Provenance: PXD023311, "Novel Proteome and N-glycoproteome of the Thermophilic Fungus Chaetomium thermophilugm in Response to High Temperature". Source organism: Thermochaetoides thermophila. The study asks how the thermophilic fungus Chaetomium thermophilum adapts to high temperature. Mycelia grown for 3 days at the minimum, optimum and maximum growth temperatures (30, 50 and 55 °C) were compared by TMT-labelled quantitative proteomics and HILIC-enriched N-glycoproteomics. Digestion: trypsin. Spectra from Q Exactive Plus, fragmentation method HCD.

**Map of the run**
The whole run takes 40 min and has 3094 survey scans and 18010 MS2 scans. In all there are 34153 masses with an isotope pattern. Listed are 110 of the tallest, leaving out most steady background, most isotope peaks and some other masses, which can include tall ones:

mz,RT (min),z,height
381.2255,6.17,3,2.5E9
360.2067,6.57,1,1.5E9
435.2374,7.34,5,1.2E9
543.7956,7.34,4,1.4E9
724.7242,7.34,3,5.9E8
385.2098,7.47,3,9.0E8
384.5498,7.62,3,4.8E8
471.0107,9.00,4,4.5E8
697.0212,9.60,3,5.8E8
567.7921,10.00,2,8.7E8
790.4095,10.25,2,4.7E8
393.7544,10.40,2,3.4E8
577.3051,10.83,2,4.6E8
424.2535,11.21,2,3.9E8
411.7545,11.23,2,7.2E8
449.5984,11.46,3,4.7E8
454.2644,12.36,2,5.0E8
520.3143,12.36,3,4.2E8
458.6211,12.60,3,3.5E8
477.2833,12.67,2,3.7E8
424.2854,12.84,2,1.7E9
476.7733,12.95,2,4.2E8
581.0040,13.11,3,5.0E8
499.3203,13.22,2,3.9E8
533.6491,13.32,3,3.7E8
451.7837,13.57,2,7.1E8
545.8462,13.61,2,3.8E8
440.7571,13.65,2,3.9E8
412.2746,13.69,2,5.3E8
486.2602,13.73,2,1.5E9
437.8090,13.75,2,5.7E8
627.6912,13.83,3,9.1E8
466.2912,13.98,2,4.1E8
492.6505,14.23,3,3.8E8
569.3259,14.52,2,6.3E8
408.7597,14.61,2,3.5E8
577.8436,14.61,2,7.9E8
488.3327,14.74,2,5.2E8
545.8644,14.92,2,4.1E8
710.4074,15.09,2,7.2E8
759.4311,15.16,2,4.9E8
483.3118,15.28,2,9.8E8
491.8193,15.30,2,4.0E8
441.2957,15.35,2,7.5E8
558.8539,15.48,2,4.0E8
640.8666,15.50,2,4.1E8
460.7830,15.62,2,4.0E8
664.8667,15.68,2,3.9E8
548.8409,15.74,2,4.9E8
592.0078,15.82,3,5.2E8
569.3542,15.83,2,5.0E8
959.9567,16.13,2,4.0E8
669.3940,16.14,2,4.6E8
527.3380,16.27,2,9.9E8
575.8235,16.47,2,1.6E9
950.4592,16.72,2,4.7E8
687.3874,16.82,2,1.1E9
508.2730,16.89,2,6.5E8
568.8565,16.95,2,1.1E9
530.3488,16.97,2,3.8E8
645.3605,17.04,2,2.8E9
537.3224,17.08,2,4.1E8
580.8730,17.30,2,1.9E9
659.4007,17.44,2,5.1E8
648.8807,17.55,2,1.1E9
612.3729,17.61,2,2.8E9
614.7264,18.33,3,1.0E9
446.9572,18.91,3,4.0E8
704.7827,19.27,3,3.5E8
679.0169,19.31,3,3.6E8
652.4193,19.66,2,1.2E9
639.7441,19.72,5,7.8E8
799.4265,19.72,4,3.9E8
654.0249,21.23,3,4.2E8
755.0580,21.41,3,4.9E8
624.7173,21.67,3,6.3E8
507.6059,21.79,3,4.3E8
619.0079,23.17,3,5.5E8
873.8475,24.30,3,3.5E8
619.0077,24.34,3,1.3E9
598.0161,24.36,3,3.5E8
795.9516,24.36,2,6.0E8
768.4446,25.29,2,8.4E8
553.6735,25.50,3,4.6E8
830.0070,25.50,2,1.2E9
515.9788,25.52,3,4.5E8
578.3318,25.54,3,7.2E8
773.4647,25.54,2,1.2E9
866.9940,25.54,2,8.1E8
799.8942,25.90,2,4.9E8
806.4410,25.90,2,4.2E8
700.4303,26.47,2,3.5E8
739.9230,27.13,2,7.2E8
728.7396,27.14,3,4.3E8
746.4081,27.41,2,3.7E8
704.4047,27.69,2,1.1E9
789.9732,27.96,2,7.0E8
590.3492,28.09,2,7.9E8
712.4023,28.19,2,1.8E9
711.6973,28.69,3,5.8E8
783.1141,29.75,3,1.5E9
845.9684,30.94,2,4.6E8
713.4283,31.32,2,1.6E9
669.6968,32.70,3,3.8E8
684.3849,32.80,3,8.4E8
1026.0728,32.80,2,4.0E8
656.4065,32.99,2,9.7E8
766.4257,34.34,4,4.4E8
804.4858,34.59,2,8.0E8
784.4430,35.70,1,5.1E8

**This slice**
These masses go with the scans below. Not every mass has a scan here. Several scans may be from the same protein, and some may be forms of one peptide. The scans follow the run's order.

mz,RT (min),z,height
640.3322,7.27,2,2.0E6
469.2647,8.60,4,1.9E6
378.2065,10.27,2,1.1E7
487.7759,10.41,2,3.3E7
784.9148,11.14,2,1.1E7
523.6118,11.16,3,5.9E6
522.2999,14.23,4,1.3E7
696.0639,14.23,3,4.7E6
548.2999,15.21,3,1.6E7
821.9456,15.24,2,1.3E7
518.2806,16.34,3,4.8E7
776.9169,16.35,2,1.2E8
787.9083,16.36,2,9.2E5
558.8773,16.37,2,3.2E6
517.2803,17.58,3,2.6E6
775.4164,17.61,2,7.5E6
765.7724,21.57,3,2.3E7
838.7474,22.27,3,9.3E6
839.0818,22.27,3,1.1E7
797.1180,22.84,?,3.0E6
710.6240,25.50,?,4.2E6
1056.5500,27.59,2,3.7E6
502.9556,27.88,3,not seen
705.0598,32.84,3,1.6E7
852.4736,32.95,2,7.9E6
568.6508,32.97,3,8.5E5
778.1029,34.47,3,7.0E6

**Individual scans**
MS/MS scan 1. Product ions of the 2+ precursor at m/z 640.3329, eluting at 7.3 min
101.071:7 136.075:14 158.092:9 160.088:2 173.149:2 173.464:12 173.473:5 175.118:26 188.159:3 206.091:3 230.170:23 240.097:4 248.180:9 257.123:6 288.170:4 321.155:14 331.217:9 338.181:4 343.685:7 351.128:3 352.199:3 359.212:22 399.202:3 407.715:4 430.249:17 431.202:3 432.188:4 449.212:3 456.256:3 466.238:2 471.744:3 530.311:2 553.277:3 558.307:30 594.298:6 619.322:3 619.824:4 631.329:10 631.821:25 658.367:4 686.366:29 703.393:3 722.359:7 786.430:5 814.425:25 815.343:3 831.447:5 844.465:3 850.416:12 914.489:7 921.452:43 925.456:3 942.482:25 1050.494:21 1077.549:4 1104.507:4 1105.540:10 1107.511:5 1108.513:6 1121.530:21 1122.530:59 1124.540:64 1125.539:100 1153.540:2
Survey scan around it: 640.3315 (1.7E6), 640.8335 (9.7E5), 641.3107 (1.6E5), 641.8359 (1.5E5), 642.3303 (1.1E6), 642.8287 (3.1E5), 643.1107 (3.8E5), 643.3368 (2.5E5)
Match: [TMT6plex]-EAQQQQYR
Reliability: 99%
From: SANT domain-containing protein (CTHT_0015680, G0S219, Chaetomium thermophilum)
Assigned peaks: 175.12 is y1; 338.18 is y2; 466.24 is y3; 594.30 is y4; 722.36 is y5; 850.42 is y6; 921.45 is y7; 359.21 is b1; 430.25 is b2; 558.31 is b3; 686.37 is b4; 814.43 is b5; 942.48 is b6; 1105.54 is b7; 158.09 is y1-NH3; 321.16 is y2-NH3; 449.21 is y3-NH3; 925.46 is b6-NH3; 331.22 is a1; 530.31 is a3; 658.37 is a4; 786.43 is a5; 914.49 is a6; 1077.55 is a7; 631.33 is parent-H2O++; 631.82 is parent-NH3++; 257.12 is QQ internal; 101.07 is immonium Q; 136.08 is immonium Y; 230.17 is cleaved tag

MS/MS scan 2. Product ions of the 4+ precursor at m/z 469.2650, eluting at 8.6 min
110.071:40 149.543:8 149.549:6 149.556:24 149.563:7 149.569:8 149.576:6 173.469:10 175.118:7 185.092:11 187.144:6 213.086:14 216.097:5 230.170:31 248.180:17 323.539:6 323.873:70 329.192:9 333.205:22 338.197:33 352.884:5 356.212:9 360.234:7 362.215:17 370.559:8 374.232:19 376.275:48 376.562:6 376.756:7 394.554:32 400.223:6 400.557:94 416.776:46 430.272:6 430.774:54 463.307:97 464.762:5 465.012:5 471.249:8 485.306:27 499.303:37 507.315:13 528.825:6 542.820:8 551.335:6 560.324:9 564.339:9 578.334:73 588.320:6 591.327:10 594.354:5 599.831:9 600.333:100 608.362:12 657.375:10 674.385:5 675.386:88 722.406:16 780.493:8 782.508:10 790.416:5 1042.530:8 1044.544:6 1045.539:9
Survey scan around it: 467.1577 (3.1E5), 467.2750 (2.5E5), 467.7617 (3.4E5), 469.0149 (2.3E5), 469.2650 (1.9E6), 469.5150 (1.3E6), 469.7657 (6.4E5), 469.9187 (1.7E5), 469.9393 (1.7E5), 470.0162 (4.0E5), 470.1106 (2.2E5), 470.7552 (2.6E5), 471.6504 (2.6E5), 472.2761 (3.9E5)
Match: [TMT6plex]-K[TMT6plex]C[Carbamidomethyl]LHSDPDSK[TMT6plex]
Reliability: 99%
From: Tetratricopeptide repeat and J domain-containing co-chaperone DNJ1 (CTHT_0048310, G0SAZ2, Chaetomium thermophilum)
Assigned peaks: 376.28 is y1; 463.31 is y2; 578.33 is y3; 675.39 is y4; 338.20 is y4++; 790.42 is y5; 374.23 is b2++; 430.77 is b3++; 499.30 is b4++; 333.21 is b4+++; 542.82 is b5++; 362.22 is b5+++; 600.33 is b6++; 400.56 is b6+++; 471.25 is b8+++; 560.32 is y3-H2O; 657.38 is y4-H2O; 329.19 is y4-H2O++; 591.33 is b6-H2O++; 464.76 is parent-H2O++++; 465.01 is parent-NH3++++; 185.09 is DP-CO internal; 213.09 is DP internal; 110.07 is immonium H; 230.17 is cleaved tag

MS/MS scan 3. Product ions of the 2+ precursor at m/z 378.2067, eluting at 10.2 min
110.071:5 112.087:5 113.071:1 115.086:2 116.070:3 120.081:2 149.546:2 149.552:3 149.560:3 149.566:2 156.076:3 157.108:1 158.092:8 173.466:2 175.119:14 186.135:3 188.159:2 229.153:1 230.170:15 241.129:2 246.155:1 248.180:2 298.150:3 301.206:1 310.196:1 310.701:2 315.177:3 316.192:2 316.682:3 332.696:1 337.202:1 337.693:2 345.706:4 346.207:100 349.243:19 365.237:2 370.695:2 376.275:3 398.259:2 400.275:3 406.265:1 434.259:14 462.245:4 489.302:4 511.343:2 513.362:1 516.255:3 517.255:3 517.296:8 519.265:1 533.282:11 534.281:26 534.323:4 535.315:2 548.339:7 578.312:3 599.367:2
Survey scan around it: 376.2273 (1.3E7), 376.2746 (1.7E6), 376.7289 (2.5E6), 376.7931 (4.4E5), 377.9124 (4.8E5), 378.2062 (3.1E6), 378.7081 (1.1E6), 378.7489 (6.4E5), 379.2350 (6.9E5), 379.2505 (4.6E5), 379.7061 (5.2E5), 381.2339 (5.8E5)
Match: unidentified

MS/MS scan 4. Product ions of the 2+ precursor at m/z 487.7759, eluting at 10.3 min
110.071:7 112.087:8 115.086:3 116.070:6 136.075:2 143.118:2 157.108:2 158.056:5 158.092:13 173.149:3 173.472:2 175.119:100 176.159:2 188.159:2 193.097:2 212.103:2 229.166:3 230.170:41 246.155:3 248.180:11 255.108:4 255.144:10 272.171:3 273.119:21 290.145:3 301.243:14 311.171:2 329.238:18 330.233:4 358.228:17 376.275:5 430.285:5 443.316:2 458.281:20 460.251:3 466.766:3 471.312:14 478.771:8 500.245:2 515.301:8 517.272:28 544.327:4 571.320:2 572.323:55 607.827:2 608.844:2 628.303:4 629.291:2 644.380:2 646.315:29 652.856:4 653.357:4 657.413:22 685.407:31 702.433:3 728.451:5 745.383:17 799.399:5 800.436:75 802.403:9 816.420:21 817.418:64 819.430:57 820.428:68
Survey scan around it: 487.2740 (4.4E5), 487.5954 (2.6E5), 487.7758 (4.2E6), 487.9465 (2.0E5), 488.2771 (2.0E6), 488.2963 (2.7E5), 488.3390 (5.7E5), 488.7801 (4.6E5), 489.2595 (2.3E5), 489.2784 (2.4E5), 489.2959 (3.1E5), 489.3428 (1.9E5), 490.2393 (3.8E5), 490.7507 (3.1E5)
Match: [TMT6plex]-VEGGIDR
Reliability: 99%
From: RNA helicase (CTHT_0027620, G0S768, Chaetomium thermophilum)
Assigned peaks: 175.12 is y1; 290.15 is y2; 460.25 is y4; 517.27 is y5; 646.32 is y6; 329.24 is b1; 458.28 is b2; 515.30 is b3; 572.32 is b4; 685.41 is b5; 800.44 is b6; 157.11 is y1-H2O; 158.09 is y1-NH3; 273.12 is y2-NH3; 500.25 is y5-NH3; 628.30 is y6-H2O; 629.29 is y6-NH3; 301.24 is a1; 430.29 is a2; 544.33 is a4; 657.41 is a5; 478.77 is parent-H2O++; 112.09 is immonium R-NH3; 230.17 is cleaved tag

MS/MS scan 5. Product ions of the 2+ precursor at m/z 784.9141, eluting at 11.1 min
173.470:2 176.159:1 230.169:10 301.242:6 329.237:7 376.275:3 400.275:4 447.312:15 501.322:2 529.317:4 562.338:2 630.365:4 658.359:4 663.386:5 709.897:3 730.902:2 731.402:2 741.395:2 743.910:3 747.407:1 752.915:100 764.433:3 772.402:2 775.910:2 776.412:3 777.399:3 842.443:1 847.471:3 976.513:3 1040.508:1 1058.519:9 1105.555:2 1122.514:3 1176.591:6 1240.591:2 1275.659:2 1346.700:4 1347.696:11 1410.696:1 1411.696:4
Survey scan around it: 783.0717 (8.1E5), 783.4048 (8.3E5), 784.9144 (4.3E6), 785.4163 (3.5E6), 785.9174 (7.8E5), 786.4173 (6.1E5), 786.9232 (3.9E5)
Match: [TMT6plex]-VAEEM[Oxidation]TTDAK[TMT6plex]
Reliability: 99%
From: Putative Co-chaperone protein (CTHT_0005590, G0RY65, Chaetomium thermophilum)
Assigned peaks: 376.28 is y1; 447.31 is y2; 562.34 is y3; 663.39 is y4; 764.43 is y5; 1040.51 is y7; 1240.59 is y9; 329.24 is b1; 400.28 is b2; 529.32 is b3; 658.36 is b4; 1122.51 is b8; 747.41 is y5-NH3; 847.47 is y6-CH4SO; 976.51 is y7-CH4SO; 1105.56 is y8-CH4SO; 1176.59 is y9-CH4SO; 741.40 is b5-CH4SO; 842.44 is b6-CH4SO; 1058.52 is b8-CH4SO; 301.24 is a1; 501.32 is a3; 630.37 is a4; 752.92 is parent-CH4SO++; 775.91 is parent-H2O++; 230.17 is cleaved tag; 776.41 is parent-H2O++ M+1

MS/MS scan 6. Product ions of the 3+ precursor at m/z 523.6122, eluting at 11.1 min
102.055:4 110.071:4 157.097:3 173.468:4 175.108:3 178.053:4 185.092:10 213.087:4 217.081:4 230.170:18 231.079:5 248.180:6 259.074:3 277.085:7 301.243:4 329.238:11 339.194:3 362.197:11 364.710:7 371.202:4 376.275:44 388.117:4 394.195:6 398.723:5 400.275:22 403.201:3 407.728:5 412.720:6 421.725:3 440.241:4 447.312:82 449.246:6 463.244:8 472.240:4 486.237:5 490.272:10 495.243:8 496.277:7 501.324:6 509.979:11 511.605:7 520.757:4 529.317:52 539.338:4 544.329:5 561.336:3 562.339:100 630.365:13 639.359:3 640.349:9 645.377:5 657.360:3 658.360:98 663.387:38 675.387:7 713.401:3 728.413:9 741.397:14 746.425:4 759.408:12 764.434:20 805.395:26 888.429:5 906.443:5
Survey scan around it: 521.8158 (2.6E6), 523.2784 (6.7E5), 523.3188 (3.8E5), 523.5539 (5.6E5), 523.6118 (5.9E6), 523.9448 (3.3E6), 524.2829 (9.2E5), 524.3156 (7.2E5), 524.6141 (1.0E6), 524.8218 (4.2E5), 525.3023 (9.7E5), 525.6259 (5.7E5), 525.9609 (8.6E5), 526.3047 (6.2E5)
The same neutral mass as scan 5, at another charge and at about the same time. Recurring here: that scan's b2, b3, b4, y1, y2, y3, y4 and y5.
Match: [TMT6plex]-VAEEM[Oxidation]TTDAK[TMT6plex]
Reliability: 99%
From: Putative Co-chaperone protein (CTHT_0005590, G0RY65, Chaetomium thermophilum)
Assigned peaks: 376.28 is y1; 447.31 is y2; 562.34 is y3; 663.39 is y4; 764.43 is y5; 520.76 is y7++; 329.24 is b1; 400.28 is b2; 529.32 is b3; 658.36 is b4; 805.40 is b5; 906.44 is b6; 544.33 is y3-H2O; 645.38 is y4-H2O; 746.43 is y5-H2O; 640.35 is b4-H2O; 741.40 is b5-CH4SO; 888.43 is b6-H2O; 301.24 is a1; 501.32 is a3; 630.37 is a4; 217.08 is TD internal; 259.07 is EM[Oxidation]-H2O internal; 277.09 is EM[Oxidation] internal; 102.06 is immonium E; 230.17 is cleaved tag

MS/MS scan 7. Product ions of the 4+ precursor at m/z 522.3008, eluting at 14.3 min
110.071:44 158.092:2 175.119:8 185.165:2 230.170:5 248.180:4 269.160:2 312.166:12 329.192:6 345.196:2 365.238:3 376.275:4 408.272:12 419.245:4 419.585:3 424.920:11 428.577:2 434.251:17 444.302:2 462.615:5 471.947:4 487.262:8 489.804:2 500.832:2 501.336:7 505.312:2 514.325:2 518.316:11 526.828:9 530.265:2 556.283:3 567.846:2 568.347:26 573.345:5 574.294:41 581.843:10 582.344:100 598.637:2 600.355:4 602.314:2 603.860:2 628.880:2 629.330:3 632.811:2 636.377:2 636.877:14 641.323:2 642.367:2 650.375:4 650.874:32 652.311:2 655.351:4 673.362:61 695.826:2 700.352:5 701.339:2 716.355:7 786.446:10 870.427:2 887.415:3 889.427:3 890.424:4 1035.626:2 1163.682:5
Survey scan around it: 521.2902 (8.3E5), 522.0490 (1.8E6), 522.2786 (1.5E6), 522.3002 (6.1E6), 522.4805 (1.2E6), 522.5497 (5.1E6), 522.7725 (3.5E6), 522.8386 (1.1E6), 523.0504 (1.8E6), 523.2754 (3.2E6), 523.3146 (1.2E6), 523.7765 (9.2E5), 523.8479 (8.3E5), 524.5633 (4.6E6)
Match: [TMT6plex]-K[TMT6plex]LDYGQHIVSGTPGR
Reliability: 99%
From: RNA helicase (CTHT_0027620, G0S768, Chaetomium thermophilum)
Assigned peaks: 175.12 is y1; 329.19 is y3; 487.26 is y5; 574.29 is y6; 673.36 is y7; 786.45 is y8; 408.27 is b3++; 489.80 is b4++; 1035.63 is b5; 518.32 is b5++; 1163.68 is b6; 582.34 is b6++; 650.87 is b7++; 434.25 is b7+++; 471.95 is b8+++; 158.09 is y1-NH3; 312.17 is y3-NH3; 556.28 is y6-H2O; 655.35 is y7-H2O; 642.37 is b7-NH3++; 110.07 is immonium H; 230.17 is cleaved tag
Likely co-fragmented peptide: [TMT6plex]-DWANPGR [z=2] - 602.31 is b3; 700.35 is y6; 716.36 is b4; 870.43 is b6

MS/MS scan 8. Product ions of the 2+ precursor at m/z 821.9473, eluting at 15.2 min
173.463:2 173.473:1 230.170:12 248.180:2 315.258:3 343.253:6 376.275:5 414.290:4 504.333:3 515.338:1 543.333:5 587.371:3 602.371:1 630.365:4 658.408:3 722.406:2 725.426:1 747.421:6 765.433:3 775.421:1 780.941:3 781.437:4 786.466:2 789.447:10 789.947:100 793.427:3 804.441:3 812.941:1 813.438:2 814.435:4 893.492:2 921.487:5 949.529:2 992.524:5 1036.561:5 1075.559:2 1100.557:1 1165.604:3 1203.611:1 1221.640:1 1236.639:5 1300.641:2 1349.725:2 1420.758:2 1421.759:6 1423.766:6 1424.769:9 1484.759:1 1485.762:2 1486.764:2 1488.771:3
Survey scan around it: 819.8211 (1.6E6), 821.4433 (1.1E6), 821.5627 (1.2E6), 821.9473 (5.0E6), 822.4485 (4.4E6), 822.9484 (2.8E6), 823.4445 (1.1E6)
Match: [TMT6plex]-LAESYQAM[Oxidation]QK[TMT6plex]
Reliability: 99%
From: Nascent polypeptide-associated complex subunit beta (CTHT_0014390, G0S1Q0, Chaetomium thermophilum)
Assigned peaks: 376.28 is y1; 504.33 is y2; 722.41 is y4; 1100.56 is y7; 1300.64 is y9; 343.25 is b1; 414.29 is b2; 543.33 is b3; 630.37 is b4; 793.43 is b5; 921.49 is b6; 992.52 is b7; 587.37 is y3-CH4SO; 658.41 is y4-CH4SO; 786.47 is y5-CH4SO; 949.53 is y6-CH4SO; 1036.56 is y7-CH4SO; 1165.60 is y8-CH4SO; 1236.64 is y9-CH4SO; 775.42 is b5-H2O; 1075.56 is b8-CH4SO; 1203.61 is b9-CH4SO; 315.26 is a1; 515.34 is a3; 602.37 is a4; 765.43 is a5; 893.49 is a6; 789.95 is parent-CH4SO++; 812.94 is parent-H2O++; 813.44 is parent-NH3++; 230.17 is cleaved tag

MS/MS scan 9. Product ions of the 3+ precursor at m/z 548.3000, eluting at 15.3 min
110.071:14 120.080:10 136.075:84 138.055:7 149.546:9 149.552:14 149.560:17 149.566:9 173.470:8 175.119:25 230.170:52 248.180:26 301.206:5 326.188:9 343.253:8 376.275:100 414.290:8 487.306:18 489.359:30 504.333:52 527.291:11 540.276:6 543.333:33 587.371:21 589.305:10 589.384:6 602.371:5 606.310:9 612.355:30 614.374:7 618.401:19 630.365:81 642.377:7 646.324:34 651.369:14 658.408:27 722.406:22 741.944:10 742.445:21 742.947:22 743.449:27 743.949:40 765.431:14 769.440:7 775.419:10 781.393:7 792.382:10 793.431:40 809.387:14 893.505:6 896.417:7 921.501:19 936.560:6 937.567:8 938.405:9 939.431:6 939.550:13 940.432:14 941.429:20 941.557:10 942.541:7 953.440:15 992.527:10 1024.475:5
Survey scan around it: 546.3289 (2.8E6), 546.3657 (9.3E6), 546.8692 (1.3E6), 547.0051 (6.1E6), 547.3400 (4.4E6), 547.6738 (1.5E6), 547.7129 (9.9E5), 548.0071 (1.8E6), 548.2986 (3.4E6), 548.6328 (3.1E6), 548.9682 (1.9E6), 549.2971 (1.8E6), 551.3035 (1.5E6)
The same neutral mass as scan 8, at another charge and at about the same time. Shared peaks include scan 8's b2, b3, b4, b5, b7, y1, y2 and y4.
Match: [TMT6plex]-LAESYQAM[Oxidation]QK[TMT6plex]
Reliability: 99%
From: Nascent polypeptide-associated complex subunit beta (CTHT_0014390, G0S1Q0, Chaetomium thermophilum)
Assigned peaks: 376.28 is y1; 504.33 is y2; 651.37 is y3; 326.19 is y3++; 722.41 is y4; 343.25 is b1; 414.29 is b2; 543.33 is b3; 630.37 is b4; 793.43 is b5; 992.53 is b7; 487.31 is y2-NH3; 587.37 is y3-CH4SO; 658.41 is y4-CH4SO; 612.36 is b4-H2O; 775.42 is b5-H2O; 602.37 is a4; 765.43 is a5; 136.08 is immonium Y; 230.17 is cleaved tag

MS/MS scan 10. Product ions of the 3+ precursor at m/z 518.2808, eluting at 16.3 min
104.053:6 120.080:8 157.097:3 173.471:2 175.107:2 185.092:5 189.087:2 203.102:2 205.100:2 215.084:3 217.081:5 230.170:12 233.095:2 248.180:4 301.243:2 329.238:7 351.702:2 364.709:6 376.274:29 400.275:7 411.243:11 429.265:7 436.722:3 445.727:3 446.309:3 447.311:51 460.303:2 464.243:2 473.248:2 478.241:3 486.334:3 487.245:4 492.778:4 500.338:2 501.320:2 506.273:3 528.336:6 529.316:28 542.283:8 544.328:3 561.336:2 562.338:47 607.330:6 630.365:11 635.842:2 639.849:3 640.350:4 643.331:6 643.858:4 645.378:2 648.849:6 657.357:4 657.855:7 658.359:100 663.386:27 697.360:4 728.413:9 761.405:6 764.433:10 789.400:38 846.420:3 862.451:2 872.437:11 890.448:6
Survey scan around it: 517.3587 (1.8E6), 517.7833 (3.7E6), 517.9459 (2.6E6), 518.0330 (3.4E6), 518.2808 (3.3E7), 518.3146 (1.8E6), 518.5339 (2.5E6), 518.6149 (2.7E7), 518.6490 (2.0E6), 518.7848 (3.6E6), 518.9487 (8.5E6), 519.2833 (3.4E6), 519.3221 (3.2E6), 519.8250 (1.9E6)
Against scan 5, this peptide measures about 15.99 Da lighter. Recurring here: that scan's b2, b3, b4, y1, y2, y3, y4 and y5.
Match: [TMT6plex]-VAEEMTTDAK[TMT6plex]
Reliability: 99%
From: Putative Co-chaperone protein (CTHT_0005590, G0RY65, Chaetomium thermophilum)
Assigned peaks: 376.27 is y1; 447.31 is y2; 562.34 is y3; 663.39 is y4; 764.43 is y5; 329.24 is b1; 400.28 is b2; 529.32 is b3; 658.36 is b4; 789.40 is b5; 890.45 is b6; 544.33 is y3-H2O; 645.38 is y4-H2O; 640.35 is b4-H2O; 872.44 is b6-H2O; 301.24 is a1; 501.32 is a3; 630.37 is a4; 761.41 is a5; 862.45 is a6; 175.11 is TT-CO internal; 185.09 is TT-H2O internal; 189.09 is TD-CO internal; 203.10 is TT internal; 205.10 is MT-CO internal; 215.08 is MT-H2O internal; 217.08 is TD internal; 233.10 is MT internal; 104.05 is immonium M; 230.17 is cleaved tag

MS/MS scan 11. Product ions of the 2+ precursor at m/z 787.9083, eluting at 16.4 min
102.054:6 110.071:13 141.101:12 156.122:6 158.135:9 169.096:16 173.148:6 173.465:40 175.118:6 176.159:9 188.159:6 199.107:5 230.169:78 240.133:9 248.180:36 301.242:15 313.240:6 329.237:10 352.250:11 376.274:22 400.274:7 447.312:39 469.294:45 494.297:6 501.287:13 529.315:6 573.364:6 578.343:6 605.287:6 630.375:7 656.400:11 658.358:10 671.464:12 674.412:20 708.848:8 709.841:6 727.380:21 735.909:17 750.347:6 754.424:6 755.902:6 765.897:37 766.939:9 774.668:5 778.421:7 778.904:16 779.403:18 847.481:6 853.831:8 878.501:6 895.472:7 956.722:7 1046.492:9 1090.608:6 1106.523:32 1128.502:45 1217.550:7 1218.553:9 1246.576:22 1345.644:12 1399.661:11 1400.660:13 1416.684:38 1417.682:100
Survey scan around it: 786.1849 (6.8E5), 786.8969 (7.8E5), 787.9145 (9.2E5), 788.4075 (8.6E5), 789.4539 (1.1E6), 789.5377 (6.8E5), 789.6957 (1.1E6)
Relative to scan 10, this peptide measures about 21.98 Da heavier. The peaks in common include scan 10's b1, b2, b3, b4, y1 and y2.
Match: [TMT6plex]-VAEEMTTDAK[TMT6plex] + a sodium ion in place of a proton (+21.982 Da) (site open)
Reliability: 90%
From: Putative Co-chaperone protein (CTHT_0005590, G0RY65, Chaetomium thermophilum)
Assigned peaks: 376.27 is y1; 447.31 is y2; 1046.49 is y7; 1246.58 is y9; 329.24 is b1; 400.27 is b2; 529.32 is b3; 658.36 is b4; 1128.50 is b8; 301.24 is a1; 778.90 is parent-H2O++; 102.05 is immonium E; 230.17 is cleaved tag; 779.40 is parent-H2O++ M+1

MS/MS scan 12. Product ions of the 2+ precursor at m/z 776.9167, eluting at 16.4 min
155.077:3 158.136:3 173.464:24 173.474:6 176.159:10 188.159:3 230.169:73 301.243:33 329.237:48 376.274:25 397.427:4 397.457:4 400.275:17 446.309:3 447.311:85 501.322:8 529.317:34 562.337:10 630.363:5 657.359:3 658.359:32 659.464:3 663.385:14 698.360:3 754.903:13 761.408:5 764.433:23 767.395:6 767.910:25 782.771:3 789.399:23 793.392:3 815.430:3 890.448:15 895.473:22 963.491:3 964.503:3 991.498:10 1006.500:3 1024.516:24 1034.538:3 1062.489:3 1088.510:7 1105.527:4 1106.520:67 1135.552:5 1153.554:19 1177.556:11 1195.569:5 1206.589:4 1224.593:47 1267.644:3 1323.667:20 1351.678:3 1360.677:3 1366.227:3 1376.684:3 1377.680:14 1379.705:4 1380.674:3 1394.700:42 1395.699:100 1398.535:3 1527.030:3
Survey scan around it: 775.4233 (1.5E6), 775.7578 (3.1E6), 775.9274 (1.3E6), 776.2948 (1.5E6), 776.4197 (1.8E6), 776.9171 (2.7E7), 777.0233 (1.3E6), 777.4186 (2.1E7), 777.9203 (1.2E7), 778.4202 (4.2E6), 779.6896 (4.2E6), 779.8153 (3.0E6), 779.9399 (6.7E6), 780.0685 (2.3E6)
The same neutral mass as scan 10, at another charge and at about the same time. Shared peaks include scan 10's b4, b5, b6, y1, y2, y3, y4 and y5.
Match: [TMT6plex]-VAEEMTTDAK[TMT6plex]
Reliability: 99%
From: Putative Co-chaperone protein (CTHT_0005590, G0RY65, Chaetomium thermophilum)
Assigned peaks: 376.27 is y1; 447.31 is y2; 562.34 is y3; 663.39 is y4; 764.43 is y5; 895.47 is y6; 1024.52 is y7; 1153.55 is y8; 1224.59 is y9; 329.24 is b1; 400.28 is b2; 529.32 is b3; 658.36 is b4; 789.40 is b5; 890.45 is b6; 991.50 is b7; 1106.52 is b8; 1177.56 is b9; 1006.50 is y7-H2O; 1135.55 is y8-H2O; 1206.59 is y9-H2O; 1088.51 is b8-H2O; 301.24 is a1; 501.32 is a3; 630.36 is a4; 761.41 is a5; 767.91 is parent-H2O++; 230.17 is cleaved tag

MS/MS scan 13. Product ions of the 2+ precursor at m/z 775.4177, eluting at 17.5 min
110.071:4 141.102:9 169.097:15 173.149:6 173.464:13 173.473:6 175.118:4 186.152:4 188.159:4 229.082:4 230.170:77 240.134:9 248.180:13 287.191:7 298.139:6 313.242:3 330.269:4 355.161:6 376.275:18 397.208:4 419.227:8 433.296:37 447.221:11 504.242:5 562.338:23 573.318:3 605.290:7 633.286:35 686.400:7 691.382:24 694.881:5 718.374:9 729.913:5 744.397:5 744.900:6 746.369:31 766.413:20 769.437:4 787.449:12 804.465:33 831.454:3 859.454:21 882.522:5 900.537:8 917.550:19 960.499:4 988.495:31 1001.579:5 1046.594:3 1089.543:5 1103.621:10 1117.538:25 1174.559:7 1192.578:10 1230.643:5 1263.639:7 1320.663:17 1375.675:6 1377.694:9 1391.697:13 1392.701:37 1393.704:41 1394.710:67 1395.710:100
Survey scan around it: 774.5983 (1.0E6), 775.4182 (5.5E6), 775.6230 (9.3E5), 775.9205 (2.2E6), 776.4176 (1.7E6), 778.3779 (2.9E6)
Match: [TMT6plex]-GC[Carbamidomethyl]GEILEEGK[TMT6plex]
Reliability: 99%
From: GTPase-activating protein for-like protein (CTHT_0033600, G0S5U0, Chaetomium thermophilum)
Assigned peaks: 376.28 is y1; 433.30 is y2; 562.34 is y3; 691.38 is y4; 804.47 is y5; 917.55 is y6; 1046.59 is y7; 1103.62 is y8; 1263.64 is y9; 287.19 is b1; 447.22 is b2; 504.24 is b3; 633.29 is b4; 746.37 is b5; 859.45 is b6; 988.50 is b7; 1117.54 is b8; 1174.56 is b9; 419.23 is a2; 605.29 is a4; 718.37 is a5; 831.45 is a6; 960.50 is a7; 1089.54 is a8; 766.41 is parent-H2O++; 230.17 is cleaved tag

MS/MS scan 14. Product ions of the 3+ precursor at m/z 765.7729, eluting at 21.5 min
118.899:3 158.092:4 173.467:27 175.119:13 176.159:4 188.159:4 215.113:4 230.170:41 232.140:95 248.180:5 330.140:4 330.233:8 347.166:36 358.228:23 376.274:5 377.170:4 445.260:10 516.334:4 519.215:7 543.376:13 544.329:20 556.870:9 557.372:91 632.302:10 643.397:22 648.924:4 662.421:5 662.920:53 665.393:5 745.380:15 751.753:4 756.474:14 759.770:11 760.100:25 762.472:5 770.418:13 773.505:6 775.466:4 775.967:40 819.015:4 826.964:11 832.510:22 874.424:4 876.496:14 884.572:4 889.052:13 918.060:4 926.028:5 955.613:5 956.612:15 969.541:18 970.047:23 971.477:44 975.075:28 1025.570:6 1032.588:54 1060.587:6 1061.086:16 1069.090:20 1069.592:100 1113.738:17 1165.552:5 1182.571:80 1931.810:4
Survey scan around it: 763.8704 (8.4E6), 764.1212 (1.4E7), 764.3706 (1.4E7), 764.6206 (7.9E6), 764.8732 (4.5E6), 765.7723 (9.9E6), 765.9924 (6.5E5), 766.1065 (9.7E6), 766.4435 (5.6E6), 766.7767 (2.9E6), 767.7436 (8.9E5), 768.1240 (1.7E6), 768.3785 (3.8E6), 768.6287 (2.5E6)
Match: [TMT6plex]-QSVVLK[TMT6plex]PNPEILGDDGR
Reliability: 99%
From: pyridoxal 5'-phosphate synthase (CTHT_0032540, G0S578, Chaetomium thermophilum)
Assigned peaks: 175.12 is y1; 232.14 is y2; 347.17 is y3; 519.22 is y5; 632.30 is y6; 745.38 is y7; 874.42 is y8; 971.48 is y9; 1182.57 is y11; 770.42 is y12++; 826.96 is y13++; 876.50 is y14++; 926.03 is y15++; 969.54 is y16++; 358.23 is b1; 445.26 is b2; 544.33 is b3; 643.40 is b4; 756.47 is b5; 1113.74 is b6; 557.37 is b6++; 662.92 is b8++; 775.97 is b10++; 832.51 is b11++; 889.05 is b12++; 975.08 is b14++; 1032.59 is b15++; 158.09 is y1-NH3; 215.11 is y2-NH3; 330.14 is y3-NH3; 1165.55 is y11-NH3; 330.23 is a1; 516.33 is a3; 759.77 is parent-H2O+++; 760.10 is parent-NH3+++; 230.17 is cleaved tag; 970.05 is y16++ M+1

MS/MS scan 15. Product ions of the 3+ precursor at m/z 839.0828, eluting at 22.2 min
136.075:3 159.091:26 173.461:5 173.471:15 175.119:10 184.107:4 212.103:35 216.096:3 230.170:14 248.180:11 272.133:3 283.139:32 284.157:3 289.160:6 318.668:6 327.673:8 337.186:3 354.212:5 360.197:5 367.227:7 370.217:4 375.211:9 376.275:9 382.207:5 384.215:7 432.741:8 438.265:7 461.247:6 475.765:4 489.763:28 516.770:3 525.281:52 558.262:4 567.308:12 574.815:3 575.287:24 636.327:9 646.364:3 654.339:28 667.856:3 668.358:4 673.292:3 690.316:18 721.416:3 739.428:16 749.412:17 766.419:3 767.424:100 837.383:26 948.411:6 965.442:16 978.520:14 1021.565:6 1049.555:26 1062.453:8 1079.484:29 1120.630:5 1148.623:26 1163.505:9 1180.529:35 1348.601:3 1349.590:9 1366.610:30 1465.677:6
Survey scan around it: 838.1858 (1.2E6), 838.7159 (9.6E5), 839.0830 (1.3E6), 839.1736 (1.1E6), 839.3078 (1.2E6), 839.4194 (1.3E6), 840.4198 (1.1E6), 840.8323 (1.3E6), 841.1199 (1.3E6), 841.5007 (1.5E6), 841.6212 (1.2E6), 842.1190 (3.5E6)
Match: [TMT6plex]-HAESLPNAVWTNQFDNTANR picked at isotope +1
Reliability: 99%
From: Cysteine synthase 1 (CTHT_0069910, G0SHG2, Chaetomium thermophilum)
Assigned peaks: 175.12 is y1; 289.16 is y2; 360.20 is y3; 461.25 is y4; 575.29 is y5; 690.32 is y6; 837.38 is y7; 965.44 is y8; 1079.48 is y9; 1180.53 is y10; 1366.61 is y11; 1465.68 is y12; 367.23 is b1; 438.27 is b2; 567.31 is b3; 284.16 is b3++; 654.34 is b4; 327.67 is b4++; 767.42 is b5; 384.22 is b5++; 432.74 is b6++; 978.52 is b7; 489.76 is b7++; 1049.56 is b8; 525.28 is b8++; 1148.62 is b9; 574.82 is b9++; 667.86 is b10++; 272.13 is y2-NH3; 558.26 is y5-NH3; 673.29 is y6-NH3; 948.41 is y8-NH3; 1062.45 is y9-NH3; 1163.51 is y10-NH3; 1348.60 is y11-H2O; 1349.59 is y11-NH3; 636.33 is b4-H2O; 318.67 is b4-H2O++; 749.41 is b5-H2O; 375.21 is b5-H2O++; 516.77 is b8-NH3++; 739.43 is a5; 1021.57 is a8; 1120.63 is a9; 184.11 is PN-CO internal; 212.10 is PN internal; 216.10 is TN internal; 283.14 is PNA internal; 382.21 is PNAV internal; 159.09 is immonium W; 230.17 is cleaved tag; 668.36 is b10++ M+1

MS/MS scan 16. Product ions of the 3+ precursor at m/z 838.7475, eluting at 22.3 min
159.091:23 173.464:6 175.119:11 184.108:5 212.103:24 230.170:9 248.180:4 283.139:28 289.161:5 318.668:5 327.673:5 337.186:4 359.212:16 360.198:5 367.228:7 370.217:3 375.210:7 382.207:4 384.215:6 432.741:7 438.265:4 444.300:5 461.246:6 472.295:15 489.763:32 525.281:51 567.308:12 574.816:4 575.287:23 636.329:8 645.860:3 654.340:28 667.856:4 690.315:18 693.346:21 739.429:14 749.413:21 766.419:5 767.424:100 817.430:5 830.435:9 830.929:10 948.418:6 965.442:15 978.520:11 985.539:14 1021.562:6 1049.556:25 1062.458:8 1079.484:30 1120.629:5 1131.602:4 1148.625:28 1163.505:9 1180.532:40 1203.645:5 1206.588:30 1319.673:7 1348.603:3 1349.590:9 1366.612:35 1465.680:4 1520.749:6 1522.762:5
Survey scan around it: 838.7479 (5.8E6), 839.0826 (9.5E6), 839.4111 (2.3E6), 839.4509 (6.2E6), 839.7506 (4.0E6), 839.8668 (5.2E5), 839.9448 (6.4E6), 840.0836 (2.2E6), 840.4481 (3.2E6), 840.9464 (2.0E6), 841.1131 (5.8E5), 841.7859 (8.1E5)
Match: [TMT6plex]-HAESLPNAVWTNQFDNTANR
Reliability: 99%
From: Cysteine synthase 1 (CTHT_0069910, G0SHG2, Chaetomium thermophilum)
Assigned peaks: 175.12 is y1; 289.16 is y2; 360.20 is y3; 461.25 is y4; 575.29 is y5; 690.32 is y6; 965.44 is y8; 1079.48 is y9; 1180.53 is y10; 1366.61 is y11; 1465.68 is y12; 367.23 is b1; 438.27 is b2; 567.31 is b3; 654.34 is b4; 327.67 is b4++; 767.42 is b5; 384.22 is b5++; 432.74 is b6++; 978.52 is b7; 489.76 is b7++; 1049.56 is b8; 525.28 is b8++; 1148.63 is b9; 574.82 is b9++; 667.86 is b10++; 948.42 is y8-NH3; 1062.46 is y9-NH3; 1163.51 is y10-NH3; 1348.60 is y11-H2O; 1349.59 is y11-NH3; 636.33 is b4-H2O; 318.67 is b4-H2O++; 749.41 is b5-H2O; 375.21 is b5-H2O++; 1131.60 is b9-NH3; 739.43 is a5; 1021.56 is a8; 1120.63 is a9; 184.11 is PN-CO internal; 212.10 is PN internal; 283.14 is PNA internal; 382.21 is PNAV internal; 159.09 is immonium W; 230.17 is cleaved tag
Likely co-fragmented peptide: [TMT6plex]-ELPTTVDFAHYR [z=2] - 472.30 is b2; 693.35 is y5; 985.54 is b7; 1203.65 is b9; 1206.59 is y10; 1319.67 is y11

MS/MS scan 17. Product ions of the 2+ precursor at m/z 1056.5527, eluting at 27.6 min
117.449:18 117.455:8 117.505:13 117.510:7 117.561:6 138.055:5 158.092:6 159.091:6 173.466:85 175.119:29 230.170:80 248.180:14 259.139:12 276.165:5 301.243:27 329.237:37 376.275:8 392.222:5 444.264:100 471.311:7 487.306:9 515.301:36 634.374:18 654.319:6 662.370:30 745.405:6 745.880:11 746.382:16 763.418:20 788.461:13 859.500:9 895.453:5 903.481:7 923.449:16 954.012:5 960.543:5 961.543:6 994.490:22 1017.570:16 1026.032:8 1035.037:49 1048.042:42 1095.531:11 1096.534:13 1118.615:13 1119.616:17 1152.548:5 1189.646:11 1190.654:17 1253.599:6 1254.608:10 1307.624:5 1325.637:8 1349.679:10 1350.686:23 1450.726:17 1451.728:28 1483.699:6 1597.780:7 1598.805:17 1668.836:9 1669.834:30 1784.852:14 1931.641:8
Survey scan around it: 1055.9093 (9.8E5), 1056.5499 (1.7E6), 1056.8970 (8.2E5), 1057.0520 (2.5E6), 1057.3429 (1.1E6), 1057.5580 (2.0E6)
Match: [TMT6plex]-VDAFTC[Carbamidomethyl]ATGTAGTLAGITR
Reliability: 99%
From: Cysteine synthase 1 (CTHT_0069910, G0SHG2, Chaetomium thermophilum)
Assigned peaks: 175.12 is y1; 276.17 is y2; 788.46 is y8; 859.50 is y9; 960.54 is y10; 1017.57 is y11; 1118.62 is y12; 1189.65 is y13; 1349.68 is y14; 1450.73 is y15; 1668.84 is y17; 329.24 is b1; 444.26 is b2; 515.30 is b3; 662.37 is b4; 763.42 is b5; 923.45 is b6; 994.49 is b7; 1095.53 is b8; 1152.55 is b9; 1253.60 is b10; 158.09 is y1-NH3; 259.14 is y2-NH3; 745.41 is b5-H2O; 301.24 is a1; 487.31 is a3; 634.37 is a4; 895.45 is a6; 1048.04 is parent-NH3++; 230.17 is cleaved tag; 961.54 is y10 M+1; 1096.53 is b8 M+1; 1119.62 is y12 M+1; 1451.73 is y15 M+1

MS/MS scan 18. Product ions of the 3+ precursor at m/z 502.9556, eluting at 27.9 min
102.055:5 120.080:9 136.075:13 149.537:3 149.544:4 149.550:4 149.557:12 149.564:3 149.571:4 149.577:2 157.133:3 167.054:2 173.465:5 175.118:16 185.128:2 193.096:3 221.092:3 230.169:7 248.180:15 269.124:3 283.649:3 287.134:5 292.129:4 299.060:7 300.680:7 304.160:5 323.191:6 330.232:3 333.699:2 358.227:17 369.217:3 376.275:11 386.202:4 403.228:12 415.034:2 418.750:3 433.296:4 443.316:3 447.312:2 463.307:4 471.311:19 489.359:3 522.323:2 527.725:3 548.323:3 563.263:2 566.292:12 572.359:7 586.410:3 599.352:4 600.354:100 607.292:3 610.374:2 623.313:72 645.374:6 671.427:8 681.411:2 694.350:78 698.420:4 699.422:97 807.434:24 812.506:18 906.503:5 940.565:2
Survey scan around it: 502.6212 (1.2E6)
Match: [TMT6plex]-QLEVLAGYVER picked at isotope +1
Reliability: 99%
From: GTPase-activating protein for-like protein (CTHT_0033600, G0S5U0, Chaetomium thermophilum)
Assigned peaks: 175.12 is y1; 304.16 is y2; 403.23 is y3; 566.29 is y4; 283.65 is y4++; 623.31 is y5; 694.35 is y6; 807.43 is y7; 906.50 is y8; 358.23 is b1; 471.31 is b2; 600.35 is b3; 699.42 is b4; 812.51 is b5; 940.57 is b7; 287.13 is y2-NH3; 386.20 is y3-NH3; 681.41 is b4-H2O; 330.23 is a1; 443.32 is a2; 572.36 is a3; 671.43 is a4; 157.13 is LA-CO internal; 185.13 is LA internal; 193.10 is GY-CO internal; 221.09 is GY internal; 292.13 is AGY internal; 102.06 is immonium E; 136.08 is immonium Y; 230.17 is cleaved tag

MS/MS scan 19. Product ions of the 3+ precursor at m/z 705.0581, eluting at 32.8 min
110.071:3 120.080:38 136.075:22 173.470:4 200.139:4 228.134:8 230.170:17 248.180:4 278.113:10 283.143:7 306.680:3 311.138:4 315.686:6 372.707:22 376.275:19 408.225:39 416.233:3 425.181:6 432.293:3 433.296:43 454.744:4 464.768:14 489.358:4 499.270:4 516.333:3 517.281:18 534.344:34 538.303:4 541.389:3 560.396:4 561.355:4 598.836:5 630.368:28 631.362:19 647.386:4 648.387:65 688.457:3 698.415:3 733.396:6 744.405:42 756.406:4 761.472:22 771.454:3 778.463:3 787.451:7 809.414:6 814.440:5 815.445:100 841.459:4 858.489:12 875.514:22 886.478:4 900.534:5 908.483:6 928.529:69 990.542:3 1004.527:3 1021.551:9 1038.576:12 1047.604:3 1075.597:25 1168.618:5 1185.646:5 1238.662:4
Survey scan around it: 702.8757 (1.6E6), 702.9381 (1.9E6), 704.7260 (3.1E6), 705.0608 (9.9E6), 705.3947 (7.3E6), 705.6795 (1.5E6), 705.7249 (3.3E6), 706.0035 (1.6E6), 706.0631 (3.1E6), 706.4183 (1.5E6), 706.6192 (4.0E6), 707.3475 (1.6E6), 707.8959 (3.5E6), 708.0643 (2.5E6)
Match: [TMT6plex]-DATINALFYNLNTGK[TMT6plex]
Reliability: 99%
From: tRNA nucleotidyltransferase-like protein (CTHT_0033980, G0S630, Chaetomium thermophilum)
Assigned peaks: 376.28 is y1; 433.30 is y2; 534.34 is y3; 648.39 is y4; 761.47 is y5; 875.51 is y6; 1038.58 is y7; 1185.65 is y8; 416.23 is b2; 517.28 is b3; 630.37 is b4; 744.41 is b5; 815.45 is b6; 928.53 is b7; 1075.60 is b8; 1238.66 is b9; 516.33 is y3-H2O; 631.36 is y4-NH3; 858.49 is y6-NH3; 1021.55 is y7-NH3; 1168.62 is y8-NH3; 733.40 is y11-H2O++; 499.27 is b3-H2O; 787.45 is a6; 900.53 is a7; 1047.60 is a8; 200.14 is IN-CO internal; 228.13 is IN internal; 278.11 is YN internal; 283.14 is FY-CO internal; 311.14 is FY internal; 425.18 is FYN internal; 120.08 is immonium F; 136.08 is immonium Y; 230.17 is cleaved tag

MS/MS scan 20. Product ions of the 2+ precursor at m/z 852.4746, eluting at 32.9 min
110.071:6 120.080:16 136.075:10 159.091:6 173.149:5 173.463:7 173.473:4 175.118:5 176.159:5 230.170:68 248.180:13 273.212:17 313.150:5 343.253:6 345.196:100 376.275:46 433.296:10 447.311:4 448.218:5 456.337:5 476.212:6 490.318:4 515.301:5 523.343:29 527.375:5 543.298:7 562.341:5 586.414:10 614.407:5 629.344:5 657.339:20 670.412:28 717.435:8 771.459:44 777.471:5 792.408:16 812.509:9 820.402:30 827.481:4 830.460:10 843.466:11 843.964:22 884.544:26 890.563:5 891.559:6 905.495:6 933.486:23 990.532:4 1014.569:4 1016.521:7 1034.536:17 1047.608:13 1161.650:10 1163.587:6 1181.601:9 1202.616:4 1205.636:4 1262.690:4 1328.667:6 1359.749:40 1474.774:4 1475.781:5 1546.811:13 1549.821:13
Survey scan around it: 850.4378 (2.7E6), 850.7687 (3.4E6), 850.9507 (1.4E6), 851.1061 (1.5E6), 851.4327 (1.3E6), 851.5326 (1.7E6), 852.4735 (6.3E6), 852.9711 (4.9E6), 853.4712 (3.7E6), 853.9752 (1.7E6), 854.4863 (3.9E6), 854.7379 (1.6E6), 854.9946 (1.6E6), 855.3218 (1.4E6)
Match: [TMT6plex]-DPTNYLTFFK[TMT6plex]
Reliability: 99%
From: Tetratricopeptide repeat and J domain-containing co-chaperone DNJ1 (CTHT_0048310, G0SAZ2, Chaetomium thermophilum)
Assigned peaks: 376.28 is y1; 523.34 is y2; 670.41 is y3; 771.46 is y4; 884.54 is y5; 1047.61 is y6; 1161.65 is y7; 1262.69 is y8; 1359.75 is y9; 345.20 is b1; 543.30 is b3; 657.34 is b4; 820.40 is b5; 933.49 is b6; 1034.54 is b7; 1181.60 is b8; 1328.67 is b9; 1016.52 is b7-H2O; 1163.59 is b8-H2O; 515.30 is a3; 629.34 is a4; 792.41 is a5; 905.50 is a6; 843.47 is parent-H2O++; 843.96 is parent-NH3++; 313.15 is PTN internal; 476.21 is PTNY internal; 120.08 is immonium F; 136.08 is immonium Y; 230.17 is cleaved tag

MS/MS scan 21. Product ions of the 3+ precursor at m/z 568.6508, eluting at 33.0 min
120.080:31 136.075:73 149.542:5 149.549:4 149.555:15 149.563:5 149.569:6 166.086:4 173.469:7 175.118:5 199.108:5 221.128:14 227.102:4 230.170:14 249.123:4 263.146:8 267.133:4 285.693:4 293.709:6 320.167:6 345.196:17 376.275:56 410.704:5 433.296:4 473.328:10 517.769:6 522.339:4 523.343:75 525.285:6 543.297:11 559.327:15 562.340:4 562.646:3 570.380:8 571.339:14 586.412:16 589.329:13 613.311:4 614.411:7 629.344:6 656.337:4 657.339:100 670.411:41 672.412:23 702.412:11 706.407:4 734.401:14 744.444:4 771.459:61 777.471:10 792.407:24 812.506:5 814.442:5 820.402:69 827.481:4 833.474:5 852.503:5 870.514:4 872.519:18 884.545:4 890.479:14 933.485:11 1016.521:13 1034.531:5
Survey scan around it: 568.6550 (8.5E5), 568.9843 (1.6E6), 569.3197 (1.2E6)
Same neutral mass as scan 20, at another charge and at about the same time. Shared peaks include that scan's b5, b6, b7, y1, y2, y3, y4 and y5.
Match: [TMT6plex]-DPTNYLTFFK[TMT6plex]
Reliability: 99%
From: Tetratricopeptide repeat and J domain-containing co-chaperone DNJ1 (CTHT_0048310, G0SAZ2, Chaetomium thermophilum)
Assigned peaks: 376.28 is y1; 523.34 is y2; 670.41 is y3; 771.46 is y4; 884.55 is y5; 345.20 is b1; 543.30 is b3; 657.34 is b4; 820.40 is b5; 933.49 is b6; 1034.53 is b7; 525.29 is b3-H2O; 1016.52 is b7-H2O; 629.34 is a4; 792.41 is a5; 562.65 is parent-H2O+++; 199.11 is PT internal; 221.13 is TF-CO internal; 249.12 is TF internal; 120.08 is immonium F; 136.08 is immonium Y; 230.17 is cleaved tag
Likely co-fragmented peptide: [TMT6plex]-LLASYLPEPLK[TMT6plex] [z=3] - 586.41 is y3; 614.41 is b4; 777.47 is b5; 812.51 is y5

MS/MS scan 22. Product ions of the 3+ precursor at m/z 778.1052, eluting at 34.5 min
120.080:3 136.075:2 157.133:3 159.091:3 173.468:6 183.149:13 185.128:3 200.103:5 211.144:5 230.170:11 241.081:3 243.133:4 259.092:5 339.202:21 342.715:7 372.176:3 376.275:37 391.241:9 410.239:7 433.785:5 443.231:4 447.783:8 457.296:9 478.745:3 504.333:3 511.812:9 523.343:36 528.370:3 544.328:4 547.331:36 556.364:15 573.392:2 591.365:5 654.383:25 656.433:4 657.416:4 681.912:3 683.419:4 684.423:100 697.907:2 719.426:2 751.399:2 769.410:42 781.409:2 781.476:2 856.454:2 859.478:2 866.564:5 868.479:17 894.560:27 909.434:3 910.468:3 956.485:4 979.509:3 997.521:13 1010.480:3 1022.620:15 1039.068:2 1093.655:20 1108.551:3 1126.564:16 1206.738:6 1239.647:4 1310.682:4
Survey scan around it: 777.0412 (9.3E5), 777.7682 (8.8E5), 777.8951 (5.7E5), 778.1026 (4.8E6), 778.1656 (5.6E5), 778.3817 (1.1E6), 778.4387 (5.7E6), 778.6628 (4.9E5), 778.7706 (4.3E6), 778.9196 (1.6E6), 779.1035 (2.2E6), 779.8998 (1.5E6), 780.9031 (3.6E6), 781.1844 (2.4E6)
Match: [TMT6plex]-LNVQPIQAIEEVN[Deamidated]MFK[TMT6plex]
Reliability: 99%
From: Nascent polypeptide-associated complex subunit beta (CTHT_0014390, G0S1Q0, Chaetomium thermophilum)
Assigned peaks: 376.28 is y1; 523.34 is y2; 654.38 is y3; 769.41 is y4; 868.48 is y5; 997.52 is y6; 1126.56 is y7; 1239.65 is y8; 1310.68 is y9; 457.30 is b2; 556.36 is b3; 684.42 is b4; 781.48 is b5; 894.56 is b6; 1022.62 is b7; 1093.66 is b8; 1206.74 is b9; 751.40 is y4-H2O; 979.51 is y6-H2O; 1108.55 is y7-H2O; 528.37 is a3; 866.56 is a6; 157.13 is AI-CO internal; 183.15 is PI-CO internal; 185.13 is AI internal; 200.10 is QA internal; 211.14 is PI internal; 241.08 is EE-H2O internal; 243.13 is IE internal; 259.09 is EE internal; 339.20 is QPI internal; 372.18 is IEE internal; 410.24 is PIQA internal; 120.08 is immonium F; 230.17 is cleaved tag

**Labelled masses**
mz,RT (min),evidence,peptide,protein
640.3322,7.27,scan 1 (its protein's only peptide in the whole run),[TMT6plex]-EAQQQQYR,SANT domain-containing protein (G0S219) (rests on one peptide)
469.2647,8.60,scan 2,[TMT6plex]-K[TMT6plex]C[Carbamidomethyl]LHSDPDSK[TMT6plex],Tetratricopeptide repeat and J domain-containing co-chaperone DNJ1 (G0SAZ2)
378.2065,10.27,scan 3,unlabelled,-
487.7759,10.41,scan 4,[TMT6plex]-VEGGIDR,RNA helicase (G0S768)
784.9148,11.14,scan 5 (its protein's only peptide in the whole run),[TMT6plex]-VAEEM[Oxidation]TTDAK[TMT6plex],Putative Co-chaperone protein (G0RY65) (rests on one peptide)
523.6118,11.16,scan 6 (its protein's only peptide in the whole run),[TMT6plex]-VAEEM[Oxidation]TTDAK[TMT6plex],Putative Co-chaperone protein (G0RY65) (rests on one peptide)
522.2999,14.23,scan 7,[TMT6plex]-K[TMT6plex]LDYGQHIVSGTPGR,RNA helicase (G0S768)
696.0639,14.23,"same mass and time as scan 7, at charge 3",[TMT6plex]-K[TMT6plex]LDYGQHIVSGTPGR,RNA helicase (G0S768)
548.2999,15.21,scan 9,[TMT6plex]-LAESYQAM[Oxidation]QK[TMT6plex],Nascent polypeptide-associated complex subunit beta (G0S1Q0)
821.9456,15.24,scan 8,[TMT6plex]-LAESYQAM[Oxidation]QK[TMT6plex],Nascent polypeptide-associated complex subunit beta (G0S1Q0)
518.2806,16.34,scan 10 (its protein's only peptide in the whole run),[TMT6plex]-VAEEMTTDAK[TMT6plex],Putative Co-chaperone protein (G0RY65) (rests on one peptide)
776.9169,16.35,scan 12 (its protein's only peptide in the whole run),[TMT6plex]-VAEEMTTDAK[TMT6plex],Putative Co-chaperone protein (G0RY65) (rests on one peptide)
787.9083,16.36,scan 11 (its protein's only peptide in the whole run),"[TMT6plex]-VAEEMTTDAK[TMT6plex] and a sodium ion in place of a proton (+21.982 Da), position not fixed by the fragments",Putative Co-chaperone protein (G0RY65) (rests on one peptide)
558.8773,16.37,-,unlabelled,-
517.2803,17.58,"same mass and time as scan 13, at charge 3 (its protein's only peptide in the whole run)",[TMT6plex]-GC[Carbamidomethyl]GEILEEGK[TMT6plex],GTPase-activating protein for-like protein (G0S5U0) (rests on one peptide)
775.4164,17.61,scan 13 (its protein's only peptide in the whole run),[TMT6plex]-GC[Carbamidomethyl]GEILEEGK[TMT6plex],GTPase-activating protein for-like protein (G0S5U0) (rests on one peptide)
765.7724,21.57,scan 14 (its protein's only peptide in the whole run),[TMT6plex]-QSVVLK[TMT6plex]PNPEILGDDGR,pyridoxal 5'-phosphate synthase (G0S578) (rests on one peptide)
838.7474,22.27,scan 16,[TMT6plex]-HAESLPNAVWTNQFDNTANR,Cysteine synthase 1 (G0SHG2)
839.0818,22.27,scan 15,[TMT6plex]-HAESLPNAVWTNQFDNTANR picked at isotope +1,Cysteine synthase 1 (G0SHG2)
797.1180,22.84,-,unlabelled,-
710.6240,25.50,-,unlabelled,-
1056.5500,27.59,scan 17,[TMT6plex]-VDAFTC[Carbamidomethyl]ATGTAGTLAGITR,Cysteine synthase 1 (G0SHG2)
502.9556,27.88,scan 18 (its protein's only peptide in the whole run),[TMT6plex]-QLEVLAGYVER picked at isotope +1,GTPase-activating protein for-like protein (G0S5U0) (rests on one peptide)
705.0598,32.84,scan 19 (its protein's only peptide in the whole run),[TMT6plex]-DATINALFYNLNTGK[TMT6plex],tRNA nucleotidyltransferase-like protein (G0S630) (rests on one peptide)
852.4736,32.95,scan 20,[TMT6plex]-DPTNYLTFFK[TMT6plex],Tetratricopeptide repeat and J domain-containing co-chaperone DNJ1 (G0SAZ2)
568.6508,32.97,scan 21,[TMT6plex]-DPTNYLTFFK[TMT6plex],Tetratricopeptide repeat and J domain-containing co-chaperone DNJ1 (G0SAZ2)
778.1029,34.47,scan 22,[TMT6plex]-LNVQPIQAIEEVN[Deamidated]MFK[TMT6plex],Nascent polypeptide-associated complex subunit beta (G0S1Q0)

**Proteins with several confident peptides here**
- Scans 2, 20 and 21: 2 peptides of Tetratricopeptide repeat and J domain-containing co-chaperone DNJ1 (CTHT_0048310, G0SAZ2, Chaetomium thermophilum). These scans cover residues 65-74 and 235-244 of its 526 residues.
- Scans 4 and 7: 2 peptides of RNA helicase (CTHT_0027620, G0S768, Chaetomium thermophilum). These scans cover residues 2-8 and 140-154 of its 400 residues.
- Scans 8, 9 and 22: 2 peptides of Nascent polypeptide-associated complex subunit beta (CTHT_0014390, G0S1Q0, Chaetomium thermophilum). These scans cover residues 86-101 and 156-165 of its 215 residues.
- Scans 13 and 18: 2 peptides of GTPase-activating protein for-like protein (CTHT_0033600, G0S5U0, Chaetomium thermophilum). These scans cover residues 19-28 and 610-620 of its 1077 residues.
- Scans 15, 16 and 17: 2 peptides of Cysteine synthase 1 (CTHT_0069910, G0SHG2, Chaetomium thermophilum). These scans cover residues 168-187 and 206-224 of its 375 residues.